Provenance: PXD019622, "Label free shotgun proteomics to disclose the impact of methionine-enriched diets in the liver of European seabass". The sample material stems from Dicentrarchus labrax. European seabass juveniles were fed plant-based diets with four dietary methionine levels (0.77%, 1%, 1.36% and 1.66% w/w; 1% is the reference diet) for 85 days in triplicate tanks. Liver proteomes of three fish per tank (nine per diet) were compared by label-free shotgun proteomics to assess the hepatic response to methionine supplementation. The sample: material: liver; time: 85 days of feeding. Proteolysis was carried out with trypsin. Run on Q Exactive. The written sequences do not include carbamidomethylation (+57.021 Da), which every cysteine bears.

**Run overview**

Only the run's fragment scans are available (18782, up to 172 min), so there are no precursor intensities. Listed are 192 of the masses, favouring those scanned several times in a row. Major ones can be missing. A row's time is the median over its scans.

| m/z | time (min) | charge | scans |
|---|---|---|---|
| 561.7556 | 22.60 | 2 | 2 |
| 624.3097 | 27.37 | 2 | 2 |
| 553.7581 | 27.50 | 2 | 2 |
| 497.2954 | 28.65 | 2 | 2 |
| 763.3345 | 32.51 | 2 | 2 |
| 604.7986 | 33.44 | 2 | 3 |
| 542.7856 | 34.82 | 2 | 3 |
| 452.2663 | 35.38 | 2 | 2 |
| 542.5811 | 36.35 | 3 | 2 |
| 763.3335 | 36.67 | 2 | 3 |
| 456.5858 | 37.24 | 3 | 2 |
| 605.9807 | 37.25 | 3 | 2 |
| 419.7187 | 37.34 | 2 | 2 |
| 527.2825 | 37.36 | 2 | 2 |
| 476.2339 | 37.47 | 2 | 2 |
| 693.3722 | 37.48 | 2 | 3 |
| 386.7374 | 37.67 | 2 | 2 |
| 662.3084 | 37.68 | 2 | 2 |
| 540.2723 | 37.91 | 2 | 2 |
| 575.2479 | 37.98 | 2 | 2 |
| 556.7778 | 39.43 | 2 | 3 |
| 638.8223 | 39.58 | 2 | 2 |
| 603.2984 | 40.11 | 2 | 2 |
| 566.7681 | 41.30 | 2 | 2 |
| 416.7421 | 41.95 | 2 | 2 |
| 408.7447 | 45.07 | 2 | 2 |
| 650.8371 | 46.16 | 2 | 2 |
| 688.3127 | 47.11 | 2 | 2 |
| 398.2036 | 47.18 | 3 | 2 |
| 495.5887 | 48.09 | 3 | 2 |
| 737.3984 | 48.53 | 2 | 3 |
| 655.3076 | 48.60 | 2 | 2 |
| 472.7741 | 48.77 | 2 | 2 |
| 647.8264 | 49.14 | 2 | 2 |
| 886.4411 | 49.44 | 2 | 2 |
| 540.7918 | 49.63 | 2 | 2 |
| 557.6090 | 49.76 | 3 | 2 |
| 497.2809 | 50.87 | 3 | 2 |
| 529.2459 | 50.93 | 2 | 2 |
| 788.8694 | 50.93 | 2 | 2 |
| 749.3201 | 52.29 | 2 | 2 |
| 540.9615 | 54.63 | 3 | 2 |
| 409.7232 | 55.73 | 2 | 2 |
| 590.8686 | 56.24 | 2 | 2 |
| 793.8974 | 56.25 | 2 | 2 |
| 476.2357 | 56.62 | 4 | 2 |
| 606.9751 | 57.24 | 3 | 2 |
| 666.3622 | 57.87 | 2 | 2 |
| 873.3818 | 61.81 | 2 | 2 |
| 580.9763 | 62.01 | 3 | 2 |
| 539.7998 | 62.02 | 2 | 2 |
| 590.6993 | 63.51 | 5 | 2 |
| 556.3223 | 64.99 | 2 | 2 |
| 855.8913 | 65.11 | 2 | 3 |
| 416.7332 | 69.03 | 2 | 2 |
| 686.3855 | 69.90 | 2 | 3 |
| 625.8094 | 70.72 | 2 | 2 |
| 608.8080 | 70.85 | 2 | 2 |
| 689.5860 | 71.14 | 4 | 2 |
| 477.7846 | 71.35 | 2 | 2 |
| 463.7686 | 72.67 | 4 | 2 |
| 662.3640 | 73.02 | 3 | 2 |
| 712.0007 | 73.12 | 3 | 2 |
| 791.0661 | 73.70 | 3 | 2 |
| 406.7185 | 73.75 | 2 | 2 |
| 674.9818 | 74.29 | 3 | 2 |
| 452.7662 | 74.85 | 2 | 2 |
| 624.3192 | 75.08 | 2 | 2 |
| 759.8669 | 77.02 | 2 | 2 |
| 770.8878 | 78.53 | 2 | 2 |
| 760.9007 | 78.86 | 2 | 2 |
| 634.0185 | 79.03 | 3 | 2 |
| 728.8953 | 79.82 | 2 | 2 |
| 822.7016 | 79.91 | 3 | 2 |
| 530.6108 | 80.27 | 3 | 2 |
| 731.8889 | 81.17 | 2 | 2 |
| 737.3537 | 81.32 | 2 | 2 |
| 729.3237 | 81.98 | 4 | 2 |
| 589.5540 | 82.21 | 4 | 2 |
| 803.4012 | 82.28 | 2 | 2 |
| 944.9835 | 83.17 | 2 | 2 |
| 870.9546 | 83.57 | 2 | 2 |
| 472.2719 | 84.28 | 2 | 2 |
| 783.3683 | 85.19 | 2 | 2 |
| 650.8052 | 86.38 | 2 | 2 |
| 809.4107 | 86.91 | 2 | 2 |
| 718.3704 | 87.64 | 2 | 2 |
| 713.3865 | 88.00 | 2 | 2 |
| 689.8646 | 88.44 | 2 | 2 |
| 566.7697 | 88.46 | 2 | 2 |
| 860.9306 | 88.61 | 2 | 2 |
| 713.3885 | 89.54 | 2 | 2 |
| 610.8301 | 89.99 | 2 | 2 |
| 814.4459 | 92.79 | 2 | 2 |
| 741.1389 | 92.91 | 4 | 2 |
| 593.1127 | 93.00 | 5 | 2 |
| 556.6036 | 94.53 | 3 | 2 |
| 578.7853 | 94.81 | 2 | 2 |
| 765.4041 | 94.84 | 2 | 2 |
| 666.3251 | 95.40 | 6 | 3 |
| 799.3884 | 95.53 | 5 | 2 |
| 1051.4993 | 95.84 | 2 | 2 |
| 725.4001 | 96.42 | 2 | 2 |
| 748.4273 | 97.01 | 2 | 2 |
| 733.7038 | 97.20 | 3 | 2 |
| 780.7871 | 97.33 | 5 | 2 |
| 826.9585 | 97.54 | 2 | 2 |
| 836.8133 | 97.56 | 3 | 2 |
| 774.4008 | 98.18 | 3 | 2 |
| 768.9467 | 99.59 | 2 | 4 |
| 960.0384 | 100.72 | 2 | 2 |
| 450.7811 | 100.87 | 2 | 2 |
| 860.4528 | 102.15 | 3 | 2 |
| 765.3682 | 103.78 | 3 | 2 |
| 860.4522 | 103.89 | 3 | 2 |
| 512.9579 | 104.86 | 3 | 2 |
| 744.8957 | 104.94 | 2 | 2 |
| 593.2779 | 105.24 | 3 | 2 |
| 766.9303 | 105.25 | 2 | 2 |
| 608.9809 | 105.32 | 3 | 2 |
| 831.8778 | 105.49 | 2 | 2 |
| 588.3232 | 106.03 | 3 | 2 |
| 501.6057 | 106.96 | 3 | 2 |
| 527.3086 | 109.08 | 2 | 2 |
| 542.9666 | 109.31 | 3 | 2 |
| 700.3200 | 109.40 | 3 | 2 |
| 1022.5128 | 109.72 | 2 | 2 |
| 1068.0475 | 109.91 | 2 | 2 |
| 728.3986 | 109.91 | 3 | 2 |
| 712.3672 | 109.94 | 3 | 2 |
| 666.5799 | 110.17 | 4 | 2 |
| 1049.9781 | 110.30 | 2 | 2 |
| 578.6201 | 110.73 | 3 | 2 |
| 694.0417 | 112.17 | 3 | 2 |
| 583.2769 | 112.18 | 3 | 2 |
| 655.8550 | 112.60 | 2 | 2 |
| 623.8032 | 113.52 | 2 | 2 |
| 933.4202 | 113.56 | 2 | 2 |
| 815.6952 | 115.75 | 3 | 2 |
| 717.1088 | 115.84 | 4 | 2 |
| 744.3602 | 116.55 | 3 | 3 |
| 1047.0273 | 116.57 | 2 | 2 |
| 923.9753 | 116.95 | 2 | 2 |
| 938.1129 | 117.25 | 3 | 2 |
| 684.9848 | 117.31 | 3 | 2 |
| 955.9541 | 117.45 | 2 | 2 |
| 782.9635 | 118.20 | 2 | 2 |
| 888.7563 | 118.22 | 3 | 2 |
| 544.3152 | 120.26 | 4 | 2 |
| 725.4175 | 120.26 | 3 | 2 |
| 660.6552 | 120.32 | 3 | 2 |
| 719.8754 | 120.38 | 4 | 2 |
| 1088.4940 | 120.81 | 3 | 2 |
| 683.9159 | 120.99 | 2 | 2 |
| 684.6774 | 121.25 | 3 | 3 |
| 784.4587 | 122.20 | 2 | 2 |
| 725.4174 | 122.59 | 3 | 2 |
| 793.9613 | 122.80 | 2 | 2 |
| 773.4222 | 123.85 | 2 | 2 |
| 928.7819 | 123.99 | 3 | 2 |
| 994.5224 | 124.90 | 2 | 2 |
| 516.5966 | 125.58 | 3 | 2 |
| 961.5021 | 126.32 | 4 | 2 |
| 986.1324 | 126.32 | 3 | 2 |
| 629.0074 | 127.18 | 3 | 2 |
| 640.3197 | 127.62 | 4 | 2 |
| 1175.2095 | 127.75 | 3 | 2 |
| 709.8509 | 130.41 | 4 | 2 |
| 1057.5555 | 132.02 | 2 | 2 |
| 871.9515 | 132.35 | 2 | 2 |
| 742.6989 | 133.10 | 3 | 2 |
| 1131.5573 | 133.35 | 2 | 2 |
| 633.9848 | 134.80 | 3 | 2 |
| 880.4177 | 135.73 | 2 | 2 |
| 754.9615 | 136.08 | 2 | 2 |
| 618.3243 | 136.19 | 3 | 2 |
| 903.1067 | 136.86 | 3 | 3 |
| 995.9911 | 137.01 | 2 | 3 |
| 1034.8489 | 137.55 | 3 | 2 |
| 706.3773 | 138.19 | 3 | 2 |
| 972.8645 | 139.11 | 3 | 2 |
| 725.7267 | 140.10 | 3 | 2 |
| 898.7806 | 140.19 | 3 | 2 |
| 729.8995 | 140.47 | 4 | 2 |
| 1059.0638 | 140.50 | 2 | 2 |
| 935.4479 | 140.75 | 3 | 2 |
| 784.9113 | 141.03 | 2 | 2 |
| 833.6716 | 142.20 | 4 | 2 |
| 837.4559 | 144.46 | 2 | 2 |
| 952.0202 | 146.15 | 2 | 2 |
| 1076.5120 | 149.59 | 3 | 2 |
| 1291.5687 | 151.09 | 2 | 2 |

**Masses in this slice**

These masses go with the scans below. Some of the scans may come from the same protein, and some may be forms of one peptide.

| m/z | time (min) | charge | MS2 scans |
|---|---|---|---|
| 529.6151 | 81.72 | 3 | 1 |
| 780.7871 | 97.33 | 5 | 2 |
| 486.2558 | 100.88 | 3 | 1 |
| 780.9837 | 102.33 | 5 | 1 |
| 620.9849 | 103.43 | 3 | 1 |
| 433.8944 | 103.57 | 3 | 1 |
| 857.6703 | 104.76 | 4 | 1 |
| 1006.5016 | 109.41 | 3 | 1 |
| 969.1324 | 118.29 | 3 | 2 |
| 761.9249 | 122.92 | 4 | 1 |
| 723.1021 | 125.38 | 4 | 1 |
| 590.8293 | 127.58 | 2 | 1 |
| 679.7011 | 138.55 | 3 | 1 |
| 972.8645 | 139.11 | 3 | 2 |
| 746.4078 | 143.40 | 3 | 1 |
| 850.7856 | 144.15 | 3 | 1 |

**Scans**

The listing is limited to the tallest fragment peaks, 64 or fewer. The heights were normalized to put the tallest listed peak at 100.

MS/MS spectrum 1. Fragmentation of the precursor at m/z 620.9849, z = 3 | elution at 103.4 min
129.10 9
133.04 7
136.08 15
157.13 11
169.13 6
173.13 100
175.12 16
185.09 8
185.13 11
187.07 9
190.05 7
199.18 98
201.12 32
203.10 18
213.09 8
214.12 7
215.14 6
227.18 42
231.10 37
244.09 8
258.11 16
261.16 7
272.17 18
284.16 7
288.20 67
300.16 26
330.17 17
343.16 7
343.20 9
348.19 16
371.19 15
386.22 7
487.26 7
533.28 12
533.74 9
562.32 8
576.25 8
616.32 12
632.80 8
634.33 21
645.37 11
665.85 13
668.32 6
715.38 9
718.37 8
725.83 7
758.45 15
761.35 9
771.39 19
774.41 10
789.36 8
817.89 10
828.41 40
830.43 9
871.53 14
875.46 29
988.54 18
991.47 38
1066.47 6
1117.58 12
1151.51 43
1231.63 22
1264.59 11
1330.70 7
What each peak is: 133.04 immonium C(cam), 136.08 immonium Y, 175.12 y1, 199.18 a2, 227.18 b2, 258.11 internal ADA, 272.17 y2, 300.16 internal LAD, 371.19 internal LADA, 386.22 y3, 533.28 y4, 576.25 y9++, 616.32 y5-H2O, 632.80 y10++, 634.33 y5, 668.32 y11++, 725.83 y12++, 761.35 y13++, 771.39 y6, 817.89 y14++, 828.41 y7, 991.47 y8, 1151.51 y9, 1264.59 y10
Likeliest peptide: LILADALCYGHTFNPR
Assignment confidence: 99%

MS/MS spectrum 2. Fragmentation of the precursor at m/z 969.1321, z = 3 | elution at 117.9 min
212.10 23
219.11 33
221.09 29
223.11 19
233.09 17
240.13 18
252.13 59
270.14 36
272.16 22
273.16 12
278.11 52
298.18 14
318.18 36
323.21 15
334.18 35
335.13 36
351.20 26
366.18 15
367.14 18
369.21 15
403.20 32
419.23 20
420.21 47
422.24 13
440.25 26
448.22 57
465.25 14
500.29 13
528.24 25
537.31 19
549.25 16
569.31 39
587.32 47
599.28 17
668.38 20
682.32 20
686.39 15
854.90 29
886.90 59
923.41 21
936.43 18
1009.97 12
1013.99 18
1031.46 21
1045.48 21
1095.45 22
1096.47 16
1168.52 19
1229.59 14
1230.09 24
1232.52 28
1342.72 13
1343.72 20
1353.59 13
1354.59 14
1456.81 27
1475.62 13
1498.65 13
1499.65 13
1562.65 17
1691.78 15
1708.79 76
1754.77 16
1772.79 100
What each peak is: 252.13 internal PAT-H2O, 270.14 internal PAT, 272.16 internal ATV, 298.18 internal PIS, 318.18 internal VAF, 334.18 b3, 335.13 internal GYN, 369.21 internal PATV, 419.23 internal TVAF, 420.21 y4, 440.25 internal PATVA, 448.22 b4, 528.24 b5-NH3, 549.25 y5, 587.32 internal PATVAF, 599.28 b6-NH3, 854.90 y16-CH4SO++, 886.90 y16++, 923.41 y8, 936.43 y17++, 1009.97 y18++, 1031.46 y10-CH4SO, 1045.48 y19++, 1095.45 y10, 1168.52 y11-CH4SO, 1229.59 y23++, 1230.09 y23++ 13C, 1232.52 y11, 1343.72 b13, 1354.59 y12-CH4SO, 1475.62 y13, 1498.65 y14-CH4SO, 1499.65 y14-CH4SO 13C, 1562.65 y14, 1708.79 y16-CH4SO, 1754.77 y16-H2O, 1772.79 y16
Likeliest peptide: IGYNPATVAFVPISGWHGDNM(ox)LEGSEK
Assignment confidence: 60%
Other candidates: IGYNPATVAFVPISGWHGDNM(ox)LEASDK (confidence 35%)
Different peptides fit this precursor.

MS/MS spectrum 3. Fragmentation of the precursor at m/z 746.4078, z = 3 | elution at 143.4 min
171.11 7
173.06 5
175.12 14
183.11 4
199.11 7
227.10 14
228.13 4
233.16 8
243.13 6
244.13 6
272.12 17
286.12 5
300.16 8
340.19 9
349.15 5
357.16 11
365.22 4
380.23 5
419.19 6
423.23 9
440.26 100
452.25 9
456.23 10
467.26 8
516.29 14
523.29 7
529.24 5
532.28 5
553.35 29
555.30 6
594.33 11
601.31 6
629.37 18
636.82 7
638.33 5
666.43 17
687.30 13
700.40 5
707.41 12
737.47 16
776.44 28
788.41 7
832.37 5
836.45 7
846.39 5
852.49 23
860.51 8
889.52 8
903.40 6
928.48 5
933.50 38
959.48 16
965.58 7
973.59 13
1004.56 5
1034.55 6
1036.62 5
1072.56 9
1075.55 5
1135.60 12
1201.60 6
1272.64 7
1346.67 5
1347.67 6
What each peak is: 175.12 y1, 300.16 internal ALD, 423.23 y4-NH3, 440.26 y4, 553.35 y5, 601.31 b12++, 636.82 b13++, 666.43 y6, 737.47 y7, 846.39 b9, 852.49 y8, 959.48 b10, 965.58 y9, 1036.62 y10, 1072.56 b11, 1201.60 b12, 1272.64 b13
Likeliest peptide: KEGNASGTTLLEALDAILPPAR
Assignment confidence: 99%

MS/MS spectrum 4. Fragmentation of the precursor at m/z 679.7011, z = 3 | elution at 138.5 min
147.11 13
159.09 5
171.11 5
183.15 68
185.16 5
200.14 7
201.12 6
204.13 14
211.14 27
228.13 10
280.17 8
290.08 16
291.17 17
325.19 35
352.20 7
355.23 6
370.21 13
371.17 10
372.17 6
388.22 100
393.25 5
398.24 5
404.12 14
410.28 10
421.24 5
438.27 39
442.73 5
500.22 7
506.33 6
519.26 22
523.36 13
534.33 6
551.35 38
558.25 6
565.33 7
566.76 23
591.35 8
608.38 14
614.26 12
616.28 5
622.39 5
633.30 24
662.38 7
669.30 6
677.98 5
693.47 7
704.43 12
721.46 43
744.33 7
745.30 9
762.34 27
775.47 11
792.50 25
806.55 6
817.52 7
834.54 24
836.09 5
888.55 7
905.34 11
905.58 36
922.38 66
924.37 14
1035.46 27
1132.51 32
What each peak is: 147.11 y1, 171.11 internal IG, 183.15 a2, 200.14 internal IN-CO, 204.13 y2, 211.14 b2, 228.13 internal IN, 290.08 internal CE, 291.17 y3, 325.19 internal PIN, 355.23 internal IGLA, 370.21 y4-H2O, 371.17 internal PLC, 388.22 y4, 398.24 internal NIIG, 404.12 internal CEN, 410.28 a4, 421.24 b4-NH3, 438.27 b4, 500.22 internal PLCE, 519.26 y5, 523.36 a5, 534.33 b5-NH3, 551.35 b5, 558.25 y10-NH3++, 566.76 y10++, 608.38 internal PINIIG, 614.26 internal PLCEN, 616.28 y6-NH3, 633.30 y6, 693.47 a7, 704.43 b7-NH3, 721.46 b7, 744.33 y7-H2O, 745.30 internal PLCENM, 762.34 y7, 806.55 a8, 817.52 b8-NH3, 834.54 b8, 888.55 b9-NH3, 905.34 y8-NH3, 905.58 b9, 922.38 y8, 1035.46 y9, 1132.51 y10
Likeliest peptide: LPINIIGLAPLCENMPSGK
Assignment confidence: 98%

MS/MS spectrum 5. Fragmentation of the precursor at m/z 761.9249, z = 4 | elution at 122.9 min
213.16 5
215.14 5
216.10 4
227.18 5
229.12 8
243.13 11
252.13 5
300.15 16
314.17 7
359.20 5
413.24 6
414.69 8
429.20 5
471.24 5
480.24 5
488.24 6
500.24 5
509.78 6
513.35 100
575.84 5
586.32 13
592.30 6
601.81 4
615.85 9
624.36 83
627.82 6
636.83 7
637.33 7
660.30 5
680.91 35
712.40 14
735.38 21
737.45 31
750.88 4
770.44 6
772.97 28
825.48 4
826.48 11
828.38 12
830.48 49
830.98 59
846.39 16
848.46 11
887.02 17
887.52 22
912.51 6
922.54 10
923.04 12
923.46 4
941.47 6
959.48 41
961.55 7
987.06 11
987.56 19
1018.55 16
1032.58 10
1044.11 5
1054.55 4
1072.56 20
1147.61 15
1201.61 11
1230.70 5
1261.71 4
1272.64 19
Against scan 3, this peptide measures about 807.47 Da heavier. Shared peaks include that scan's b9, b10, b11, b12, b13 and b13++.
What each peak is: 215.14 internal TL, 216.10 internal ASG, 227.18 internal LL, 229.12 internal LD, 243.13 internal LE, 300.15 internal ALD, 314.17 internal LEA, 413.24 internal LDAI, 414.69 b9-H2O++, 429.20 internal EALD, 471.24 b10-H2O++, 480.24 b10++, 500.24 b5, 513.35 y4, 575.84 y10++, 592.30 b12-H2O++, 615.85 y11-NH3++, 624.36 y11++, 627.82 b13-H2O++, 636.83 b13++, 637.33 b13++ 13C, 680.91 y12++, 712.40 y6-NH3, 737.45 y13++, 750.88 b15++, 772.97 y14++, 826.48 y7, 828.38 b9-H2O, 830.48 y15++, 830.98 y15++ 13C, 846.39 b9, 887.02 y16++, 887.52 y16++ 13C, 922.54 y17++, 923.04 y17++ 13C, 941.47 b10-H2O, 959.48 b10, 987.06 y18++, 987.56 y18++ 13C, 1054.55 b11-H2O, 1072.56 b11, 1201.61 b12, 1230.70 y11-NH3, 1272.64 b13
Likeliest peptide: KEGNASGTTLLEALDAILPPARPTDKPLR
Assignment confidence: 99%

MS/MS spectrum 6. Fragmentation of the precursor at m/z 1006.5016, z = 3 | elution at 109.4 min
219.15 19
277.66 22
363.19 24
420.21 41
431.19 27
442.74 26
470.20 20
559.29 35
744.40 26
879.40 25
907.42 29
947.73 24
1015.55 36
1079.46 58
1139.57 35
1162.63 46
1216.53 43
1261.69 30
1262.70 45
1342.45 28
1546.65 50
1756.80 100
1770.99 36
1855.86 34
What each peak is: 363.19 y3, 420.21 y4, 431.19 internal MLEG, 559.29 b5-NH3, 744.40 b7, 907.42 y8, 1015.55 b10, 1079.46 y10, 1162.63 b11, 1216.53 y11, 1261.69 b12, 1262.70 b12 13C, 1546.65 y14, 1756.80 y16, 1855.86 y17
Likeliest peptide: KIGYNPATVAFVPISGWHGDNMLEGSEK
Assignment confidence: 75%
Other candidates: KIGYNPATVAFVPISGWHGDNMLEASDK (confidence 10%)
Different peptides fit this precursor.

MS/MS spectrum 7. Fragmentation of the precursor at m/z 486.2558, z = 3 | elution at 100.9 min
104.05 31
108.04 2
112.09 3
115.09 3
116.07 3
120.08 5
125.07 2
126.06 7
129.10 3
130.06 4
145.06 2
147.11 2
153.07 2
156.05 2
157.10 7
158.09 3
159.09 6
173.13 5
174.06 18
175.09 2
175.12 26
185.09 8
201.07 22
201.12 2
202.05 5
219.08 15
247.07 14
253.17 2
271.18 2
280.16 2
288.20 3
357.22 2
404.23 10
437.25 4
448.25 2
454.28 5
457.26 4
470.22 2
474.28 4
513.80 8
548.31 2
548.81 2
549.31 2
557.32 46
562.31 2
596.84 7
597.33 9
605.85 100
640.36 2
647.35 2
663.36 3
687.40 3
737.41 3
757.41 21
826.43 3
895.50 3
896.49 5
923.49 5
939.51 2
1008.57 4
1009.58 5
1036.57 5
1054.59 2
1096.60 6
What each peak is: 104.05 immonium M, 112.09 immonium R-NH3, 157.10 internal PS-CO, 158.09 y1-NH3, 159.09 immonium W, 173.13 internal SI-CO, 175.12 y1, 185.09 internal PS, 201.12 internal SI, 219.08 a2, 247.07 b2, 271.18 y2-NH3, 288.20 y2, 357.22 internal SIR, 404.23 y9+++, 454.28 internal PSIR, 457.26 y6++, 470.22 internal PWW, 474.28 y3, 513.80 y7++, 548.31 y8-H2O++, 548.81 y8-H2O++ 13C, 557.32 y8++, 596.84 y9-H2O++, 597.33 y9-NH3++, 605.85 y9++, 663.36 y10++, 737.41 internal PSIRPW, 757.41 y5, 896.49 y6-NH3, 1009.58 y7-NH3, 1096.60 y8-NH3
Likeliest peptide: MDPSIRPWWIR
Assignment confidence: 99%

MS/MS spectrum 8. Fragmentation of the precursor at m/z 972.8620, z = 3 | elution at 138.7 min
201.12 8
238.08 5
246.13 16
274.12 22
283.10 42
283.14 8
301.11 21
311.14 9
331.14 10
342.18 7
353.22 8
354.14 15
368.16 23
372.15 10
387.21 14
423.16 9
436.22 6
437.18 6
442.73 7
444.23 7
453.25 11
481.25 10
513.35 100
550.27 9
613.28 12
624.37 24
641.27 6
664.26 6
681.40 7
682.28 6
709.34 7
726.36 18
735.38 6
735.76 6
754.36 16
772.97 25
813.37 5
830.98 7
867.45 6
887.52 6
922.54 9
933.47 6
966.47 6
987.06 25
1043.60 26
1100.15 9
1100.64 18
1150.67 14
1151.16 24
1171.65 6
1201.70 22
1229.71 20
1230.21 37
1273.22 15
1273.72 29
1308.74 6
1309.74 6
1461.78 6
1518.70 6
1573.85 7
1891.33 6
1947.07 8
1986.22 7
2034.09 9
Against scan 5, the neutral mass is about 128.11 Da lighter. The peaks in common include that scan's y4, y11++, y14++, y17++ and y18++.
What each peak is: 283.10 b3-H2O, 301.11 b3, 354.14 b4-H2O, 372.15 b4, 513.35 y4, 624.37 y11++, 772.97 y14++, 813.37 b9-H2O, 922.54 y17++, 987.06 y18++, 1043.60 y19++, 1100.15 y20++, 1100.64 y20++ 13C, 1150.67 y10, 1229.71 y23++, 1230.21 y23++ 13C, 1273.22 y24++, 1273.72 y24++ 13C, 1308.74 y25++
Likeliest peptide: EGNASGTTLLEALDAILPPARPTDKPLR
Assignment confidence: 90%

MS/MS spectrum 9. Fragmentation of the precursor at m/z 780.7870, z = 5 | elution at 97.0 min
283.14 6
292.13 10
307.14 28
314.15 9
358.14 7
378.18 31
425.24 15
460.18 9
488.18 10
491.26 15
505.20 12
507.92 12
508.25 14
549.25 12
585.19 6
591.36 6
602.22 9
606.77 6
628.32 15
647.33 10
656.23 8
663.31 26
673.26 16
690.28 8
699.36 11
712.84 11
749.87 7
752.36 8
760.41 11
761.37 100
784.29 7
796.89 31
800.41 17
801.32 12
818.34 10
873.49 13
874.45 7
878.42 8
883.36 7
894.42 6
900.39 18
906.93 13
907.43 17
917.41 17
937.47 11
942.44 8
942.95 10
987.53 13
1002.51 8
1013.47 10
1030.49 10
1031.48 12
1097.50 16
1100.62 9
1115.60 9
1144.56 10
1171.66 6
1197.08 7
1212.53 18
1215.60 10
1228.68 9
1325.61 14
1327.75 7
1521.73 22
What each peak is: 283.14 internal PGQ, 292.13 internal AGY, 307.14 y2, 314.15 internal NAQ, 358.14 b4, 378.18 y3, 425.24 internal PVLD, 488.18 b5-NH3, 491.26 y4, 505.20 b5, 507.92 y13+++, 508.25 y13+++ 13C, 549.25 y9++, 602.22 b6-NH3, 606.77 y10++, 628.32 y5, 663.31 y11++, 673.26 b7-NH3, 690.28 b7, 699.36 y6, 712.84 y12++, 752.36 y13-H2O++, 761.37 y13++, 796.89 y14++, 800.41 y7, 801.32 b8-NH3, 818.34 b8, 878.42 y15++, 900.39 b9-NH3, 906.93 y16++, 907.43 y16++ 13C, 917.41 b9, 937.47 y8, 942.44 y17++, 942.95 y17++ 13C, 1013.47 b10-NH3, 1030.49 b10, 1097.50 y9, 1197.08 y22++, 1212.53 y10, 1325.61 y11, 1521.73 y13
Likeliest peptide: GADNFNAQVIILNHPGQINAGYAPVLDCHTAHIACK
Assignment confidence: 99%

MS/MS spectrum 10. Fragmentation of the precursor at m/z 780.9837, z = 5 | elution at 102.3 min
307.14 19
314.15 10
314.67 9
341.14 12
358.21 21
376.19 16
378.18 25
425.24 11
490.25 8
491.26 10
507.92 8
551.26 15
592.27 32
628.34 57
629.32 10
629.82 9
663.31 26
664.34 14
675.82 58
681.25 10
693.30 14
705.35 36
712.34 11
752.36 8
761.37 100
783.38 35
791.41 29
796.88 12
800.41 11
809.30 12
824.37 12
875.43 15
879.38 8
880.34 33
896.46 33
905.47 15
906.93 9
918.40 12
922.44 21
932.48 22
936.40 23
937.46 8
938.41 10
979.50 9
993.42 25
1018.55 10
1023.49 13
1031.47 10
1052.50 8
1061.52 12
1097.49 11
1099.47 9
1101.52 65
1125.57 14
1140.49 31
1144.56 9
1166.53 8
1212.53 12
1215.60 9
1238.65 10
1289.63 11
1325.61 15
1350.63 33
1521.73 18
What each peak is: 307.14 y2, 378.18 y3, 425.24 internal PVLD, 491.26 y4, 507.92 y13+++, 663.31 y11++, 752.36 y13-H2O++, 761.37 y13++, 783.38 y7-NH3, 796.88 y14++, 800.41 y7, 906.93 y16++, 918.40 b9, 937.46 y8, 1031.47 b10, 1097.49 y9, 1144.56 b11, 1212.53 y10, 1325.61 y11, 1521.73 y13
Likeliest peptide: GADNFN(deam)AQVIILNHPGQINAGYAPVLDCHTAHIACK
Assignment confidence: 40%
Other candidates: GADN(deam)FNAQVIILNHPGQINAGYAPVLDCHTAHIACK (confidence 35%); GADNFNAQ(deam)VIILNHPGQINAGYAPVLDCHTAHIACK (confidence 5%); other (confidence 20%)
Same sequence; the site is what is uncertain.

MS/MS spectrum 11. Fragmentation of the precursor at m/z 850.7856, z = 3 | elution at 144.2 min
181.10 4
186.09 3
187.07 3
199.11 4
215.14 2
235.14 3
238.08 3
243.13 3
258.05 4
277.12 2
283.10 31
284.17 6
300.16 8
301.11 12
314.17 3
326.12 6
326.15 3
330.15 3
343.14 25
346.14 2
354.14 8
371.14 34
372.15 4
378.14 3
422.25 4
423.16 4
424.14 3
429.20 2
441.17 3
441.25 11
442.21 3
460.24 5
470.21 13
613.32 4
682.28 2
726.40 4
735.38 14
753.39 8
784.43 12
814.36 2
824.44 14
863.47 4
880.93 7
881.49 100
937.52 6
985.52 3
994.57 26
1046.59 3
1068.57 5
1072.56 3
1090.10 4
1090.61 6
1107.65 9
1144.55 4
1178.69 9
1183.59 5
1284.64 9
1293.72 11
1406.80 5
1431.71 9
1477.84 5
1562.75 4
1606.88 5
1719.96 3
Against scan 8, this peptide measures about 366.23 Da lighter. Recurring here: that scan's b3 and b4. Moved by the same mass, divided by the ion's charge: scan 8's y10 to 784.43 (y7 here), y11++ to 441.25 (y8++ here), y23++ to 1046.59 (y20++ here), y24++ to 1090.10 (y21++ here).
What each peak is: 181.10 internal PT-H2O, 186.09 internal NA, 187.07 b2, 199.11 internal PT, 215.14 internal TL, 243.13 internal LE, 283.10 b3-H2O, 300.16 internal ALD, 301.11 b3, 314.17 internal LEA, 354.14 b4-H2O, 372.15 b4, 422.25 internal PPAR, 429.20 internal EALD, 441.17 b5-H2O, 441.25 y8++, 460.24 y4, 784.43 y7, 814.36 b9-NH3, 863.47 y8-H2O, 881.49 y8, 994.57 y9, 1046.59 y20++, 1090.10 y21++, 1090.61 y21++ 13C, 1107.65 y10, 1144.55 b12, 1178.69 y11, 1293.72 y12, 1406.80 y13, 1477.84 y14, 1606.88 y15, 1719.96 y16
Likeliest peptide: EGNASGTTLLEALDAILPPARPTDK
Assignment confidence: 99%

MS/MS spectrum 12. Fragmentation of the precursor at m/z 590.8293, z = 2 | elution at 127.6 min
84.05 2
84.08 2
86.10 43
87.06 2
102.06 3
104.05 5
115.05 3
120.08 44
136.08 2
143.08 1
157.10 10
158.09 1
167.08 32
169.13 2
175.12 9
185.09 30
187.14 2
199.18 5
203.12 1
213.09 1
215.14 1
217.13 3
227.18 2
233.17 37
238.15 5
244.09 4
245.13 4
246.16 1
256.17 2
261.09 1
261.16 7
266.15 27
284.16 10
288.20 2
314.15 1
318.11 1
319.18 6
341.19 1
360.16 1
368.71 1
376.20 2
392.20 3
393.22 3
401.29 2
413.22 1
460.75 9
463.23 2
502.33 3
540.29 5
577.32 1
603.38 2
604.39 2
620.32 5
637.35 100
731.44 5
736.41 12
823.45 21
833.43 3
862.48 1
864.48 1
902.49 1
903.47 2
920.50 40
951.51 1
What each peak is: 86.10 immonium L/I, 120.08 immonium F, 157.10 internal PS-CO, 158.09 y1-NH3, 167.08 internal PS-H2O, 175.12 y1, 185.09 internal PS, 217.13 internal FP-CO, 233.17 a2, 245.13 internal FP, 246.16 y2, 261.16 b2, 266.15 internal PSV-H2O, 284.16 internal PSV, 319.18 y5++, 368.71 y6++, 376.20 y3-NH3, 392.20 internal PFF, 393.22 y3, 460.75 y8++, 463.23 internal PFFA, 540.29 y4, 620.32 y5-NH3, 637.35 y5, 736.41 y6, 823.45 y7, 902.49 y8-H2O, 903.47 y8-NH3, 920.50 y8
Likeliest peptide: LFPSVPFFAR
Assignment confidence: 99%

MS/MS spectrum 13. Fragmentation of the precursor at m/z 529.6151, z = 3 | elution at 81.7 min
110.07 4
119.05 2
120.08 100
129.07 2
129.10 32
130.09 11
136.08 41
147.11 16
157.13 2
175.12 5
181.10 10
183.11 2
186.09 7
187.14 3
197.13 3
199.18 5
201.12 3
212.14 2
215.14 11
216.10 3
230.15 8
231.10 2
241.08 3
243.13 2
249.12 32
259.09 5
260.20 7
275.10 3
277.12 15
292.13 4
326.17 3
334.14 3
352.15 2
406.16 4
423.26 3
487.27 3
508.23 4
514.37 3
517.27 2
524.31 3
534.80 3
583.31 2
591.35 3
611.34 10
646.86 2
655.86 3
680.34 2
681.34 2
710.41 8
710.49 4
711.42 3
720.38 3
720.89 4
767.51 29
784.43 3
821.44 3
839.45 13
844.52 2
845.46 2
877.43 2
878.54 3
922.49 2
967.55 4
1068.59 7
What each peak is: 120.08 immonium F, 129.10 y1-H2O, 130.09 y1-NH3, 136.08 immonium Y, 147.11 y1, 187.14 internal IT-CO, 197.13 internal IT-H2O, 212.14 internal TK-H2O, 215.14 internal IT, 230.15 internal TK, 231.10 internal EE-CO, 241.08 internal EE-H2O, 243.13 internal EI, 249.12 a2, 259.09 internal EE, 260.20 y2, 277.12 b2, 334.14 internal STY-H2O, 352.15 internal STY, 406.16 b3, 423.26 y3, 524.31 y4, 534.80 y9++, 591.35 y10++, 611.34 y5, 646.86 y11-H2O++, 655.86 y11++, 710.41 y6, 720.38 y12++, 720.89 y12++ 13C, 821.44 y7-H2O, 839.45 y7, 877.43 b7, 967.55 y8, 1068.59 y9
Likeliest peptide: FEEITKEVSTYIK
Assignment confidence: 99%

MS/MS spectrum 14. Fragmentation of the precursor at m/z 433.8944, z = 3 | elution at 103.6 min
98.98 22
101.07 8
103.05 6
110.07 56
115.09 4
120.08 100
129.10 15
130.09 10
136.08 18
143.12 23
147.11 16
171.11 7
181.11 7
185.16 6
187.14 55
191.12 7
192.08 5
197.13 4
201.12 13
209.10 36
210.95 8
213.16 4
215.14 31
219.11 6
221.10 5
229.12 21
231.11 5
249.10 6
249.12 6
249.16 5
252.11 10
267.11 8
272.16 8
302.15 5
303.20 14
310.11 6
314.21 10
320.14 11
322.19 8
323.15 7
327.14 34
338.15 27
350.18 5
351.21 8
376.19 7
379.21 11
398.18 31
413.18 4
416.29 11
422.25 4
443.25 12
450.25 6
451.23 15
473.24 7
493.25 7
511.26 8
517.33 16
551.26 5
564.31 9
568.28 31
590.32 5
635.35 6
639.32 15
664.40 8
What each peak is: 110.07 immonium H, 120.08 immonium F, 143.12 internal GL-CO, 171.11 internal GL, 181.11 internal AH-CO, 185.16 internal LV-CO, 187.14 a2, 191.12 internal FA-CO, 197.13 b2-H2O, 201.12 internal VE-CO, 209.10 internal AH, 213.16 internal LV, 215.14 b2, 219.11 internal FA, 229.12 internal VE, 252.11 internal HN, 310.11 y3-NH3, 314.21 b3, 322.19 internal LAH, 323.15 internal AHN, 327.14 y3, 376.19 internal VEF, 379.21 internal GLAH, 398.18 y4, 443.25 b4, 511.26 y5, 551.26 y6-NH3, 568.28 y6, 590.32 b5, 639.32 y7
Likeliest peptide: TLVEFAAGLAHNG
Assignment confidence: 99%

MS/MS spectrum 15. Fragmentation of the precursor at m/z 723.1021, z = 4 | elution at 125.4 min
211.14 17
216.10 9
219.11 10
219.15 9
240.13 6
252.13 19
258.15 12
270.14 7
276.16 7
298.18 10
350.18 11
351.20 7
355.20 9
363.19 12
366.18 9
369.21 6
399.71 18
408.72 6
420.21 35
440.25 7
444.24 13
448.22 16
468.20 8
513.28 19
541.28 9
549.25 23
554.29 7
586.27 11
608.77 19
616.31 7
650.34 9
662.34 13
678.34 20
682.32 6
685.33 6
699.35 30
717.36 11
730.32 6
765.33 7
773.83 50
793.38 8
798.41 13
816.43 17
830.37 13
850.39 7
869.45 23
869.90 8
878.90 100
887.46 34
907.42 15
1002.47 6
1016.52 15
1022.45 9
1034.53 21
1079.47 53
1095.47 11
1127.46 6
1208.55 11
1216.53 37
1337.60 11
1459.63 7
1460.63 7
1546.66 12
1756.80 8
What each peak is: 211.14 internal PI, 219.11 internal AF, 252.13 internal PAT-H2O, 258.15 y2-H2O, 270.14 internal PAT, 276.16 y2, 298.18 internal PIS, 355.20 internal PISG, 363.19 y3, 369.21 internal PATV, 420.21 y4, 440.25 internal PATVA, 448.22 b4, 468.20 internal SGWH, 541.28 internal PISGW, 549.25 y5, 586.27 y16+++, 608.77 y11++, 616.31 b6, 662.34 y6, 678.34 internal PISGWH, 699.35 b7-H2O, 717.36 b7, 730.32 y13++, 765.33 y14-NH3++, 773.83 y14++, 793.38 y7, 798.41 b8-H2O, 816.43 b8, 830.37 y15++, 869.45 b9-H2O, 869.90 y16-H2O++, 878.90 y16++, 887.46 b9, 907.42 y8, 1016.52 b10-H2O, 1022.45 y9, 1034.53 b10, 1079.47 y10, 1216.53 y11, 1459.63 y13, 1460.63 y13 13C, 1546.66 y14, 1756.80 y16
Likeliest peptide: IGYNPATVAFVPISGWHGDNMLEGSEK
Assignment confidence: 99%

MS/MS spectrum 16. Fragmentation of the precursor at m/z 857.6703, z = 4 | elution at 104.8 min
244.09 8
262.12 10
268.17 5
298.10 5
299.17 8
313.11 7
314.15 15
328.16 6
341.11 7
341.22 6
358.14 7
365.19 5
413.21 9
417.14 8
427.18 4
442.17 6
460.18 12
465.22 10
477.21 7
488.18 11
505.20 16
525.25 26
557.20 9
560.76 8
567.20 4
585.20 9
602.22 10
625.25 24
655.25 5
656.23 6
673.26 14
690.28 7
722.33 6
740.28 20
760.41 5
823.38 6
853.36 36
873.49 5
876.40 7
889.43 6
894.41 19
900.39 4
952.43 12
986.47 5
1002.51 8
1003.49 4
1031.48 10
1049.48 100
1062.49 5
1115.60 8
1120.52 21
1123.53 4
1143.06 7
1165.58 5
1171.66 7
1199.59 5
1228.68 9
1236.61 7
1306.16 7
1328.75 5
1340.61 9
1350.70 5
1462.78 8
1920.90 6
Compared with scan 9, this peptide measures about 472.25 Da lighter. Recurring here: scan 9's b4, b5 and b7. Moved by the same mass: that scan's y7 to 328.16 (y3 here), y8 to 465.22 (y4 here), y9 to 625.25 (y5 here), y10 to 740.28 (y6 here), y11 to 853.36 (y7 here).
What each peak is: 244.09 b3, 262.12 internal NF, 268.17 internal APV, 298.10 internal CH, 299.17 internal AQV, 314.15 internal NAQ, 328.16 y3, 341.11 b4-NH3, 341.22 internal QVI, 358.14 b4, 365.19 internal LNH, 413.21 internal NAQV, 427.18 y7++, 465.22 y4, 477.21 a5, 488.18 b5-NH3, 505.20 b5, 525.25 y9++, 560.76 y10++, 602.22 b6-NH3, 625.25 y5, 673.26 b7-NH3, 690.28 b7, 722.33 internal PVLDCH, 740.28 y6, 853.36 y7, 900.39 b9-NH3, 952.43 y8, 1031.48 y9-H2O, 1049.48 y9, 1120.52 y10, 1143.06 y21++, 1199.59 y22++, 1340.61 y12, 1920.90 y18
Likeliest peptide: GADNFNAQVIILNHPGQINAGYAPVLDCHTAH
Assignment confidence: 99%

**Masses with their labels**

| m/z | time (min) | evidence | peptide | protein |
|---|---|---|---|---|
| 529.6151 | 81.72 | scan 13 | FEEITKEVSTYIK | Elongation factor 1-alpha (A0A8C4GTH8) |
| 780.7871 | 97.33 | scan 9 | GADNFNAQVIILNHPGQINAGYAPVLDCHTAHIACK | Elongation factor 1-alpha (A0A8C4GTH8) |
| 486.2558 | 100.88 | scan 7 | MDPSIRPWWIR | C-type lectin domain-containing protein (A0A8C4EP26) |
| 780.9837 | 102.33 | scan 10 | GADNFN(deam)AQVIILNHPGQINAGYAPVLDCHTAHIACK (site uncertain) | Elongation factor 1-alpha (A0A8C4GTH8) |
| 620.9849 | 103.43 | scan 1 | LILADALCYGHTFNPR | lap3 |
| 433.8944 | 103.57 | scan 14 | TLVEFAAGLAHNG | lap3 |
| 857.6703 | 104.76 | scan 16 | GADNFNAQVIILNHPGQINAGYAPVLDCHTAH | Elongation factor 1-alpha (A0A8C4GTH8) |
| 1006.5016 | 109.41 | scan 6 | KIGYNPATVAFVPISGWHGDNMLEGSEK (uncertain) | Elongation factor 1-alpha (A0A8C4GTH8), if the peptide is right |
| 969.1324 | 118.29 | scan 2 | IGYNPATVAFVPISGWHGDNM(ox)LEGSEK (uncertain) | Elongation factor 1-alpha (A0A8C4GTH8), if the peptide is right |
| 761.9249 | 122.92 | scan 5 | KEGNASGTTLLEALDAILPPARPTDKPLR | Elongation factor 1-alpha (A0A8C4GTH8) |
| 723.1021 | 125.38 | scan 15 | IGYNPATVAFVPISGWHGDNMLEGSEK | Elongation factor 1-alpha (A0A8C4GTH8) |
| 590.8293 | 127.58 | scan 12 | LFPSVPFFAR | Cytochrome P450 4V2 (A0A8C4INV9) |
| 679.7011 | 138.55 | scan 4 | LPINIIGLAPLCENMPSGK | lap3 |
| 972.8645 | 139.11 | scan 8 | EGNASGTTLLEALDAILPPARPTDKPLR | Elongation factor 1-alpha (A0A8C4GTH8) |
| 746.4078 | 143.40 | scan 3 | KEGNASGTTLLEALDAILPPAR | Elongation factor 1-alpha (A0A8C4GTH8) |
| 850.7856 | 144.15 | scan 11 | EGNASGTTLLEALDAILPPARPTDK | Elongation factor 1-alpha (A0A8C4GTH8) |

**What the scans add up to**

- Scans 1, 4 and 14: 3 peptides of Cytosol aminopeptidase (lap3, A0A8P4GE50). These scans cover residues 323-341, 368-383 and 506-518 of its 518 residues.
- Scans 3, 5, 8, 9, 10, 11, 13, 15 and 16: 8 peptides of Elongation factor 1-alpha (LOC127358272, A0A8C4GTH8). These scans cover residues 167-179, 181-207, 219-247 and 336-371 of its 462 residues. Scans 2 and 6 may belong here too.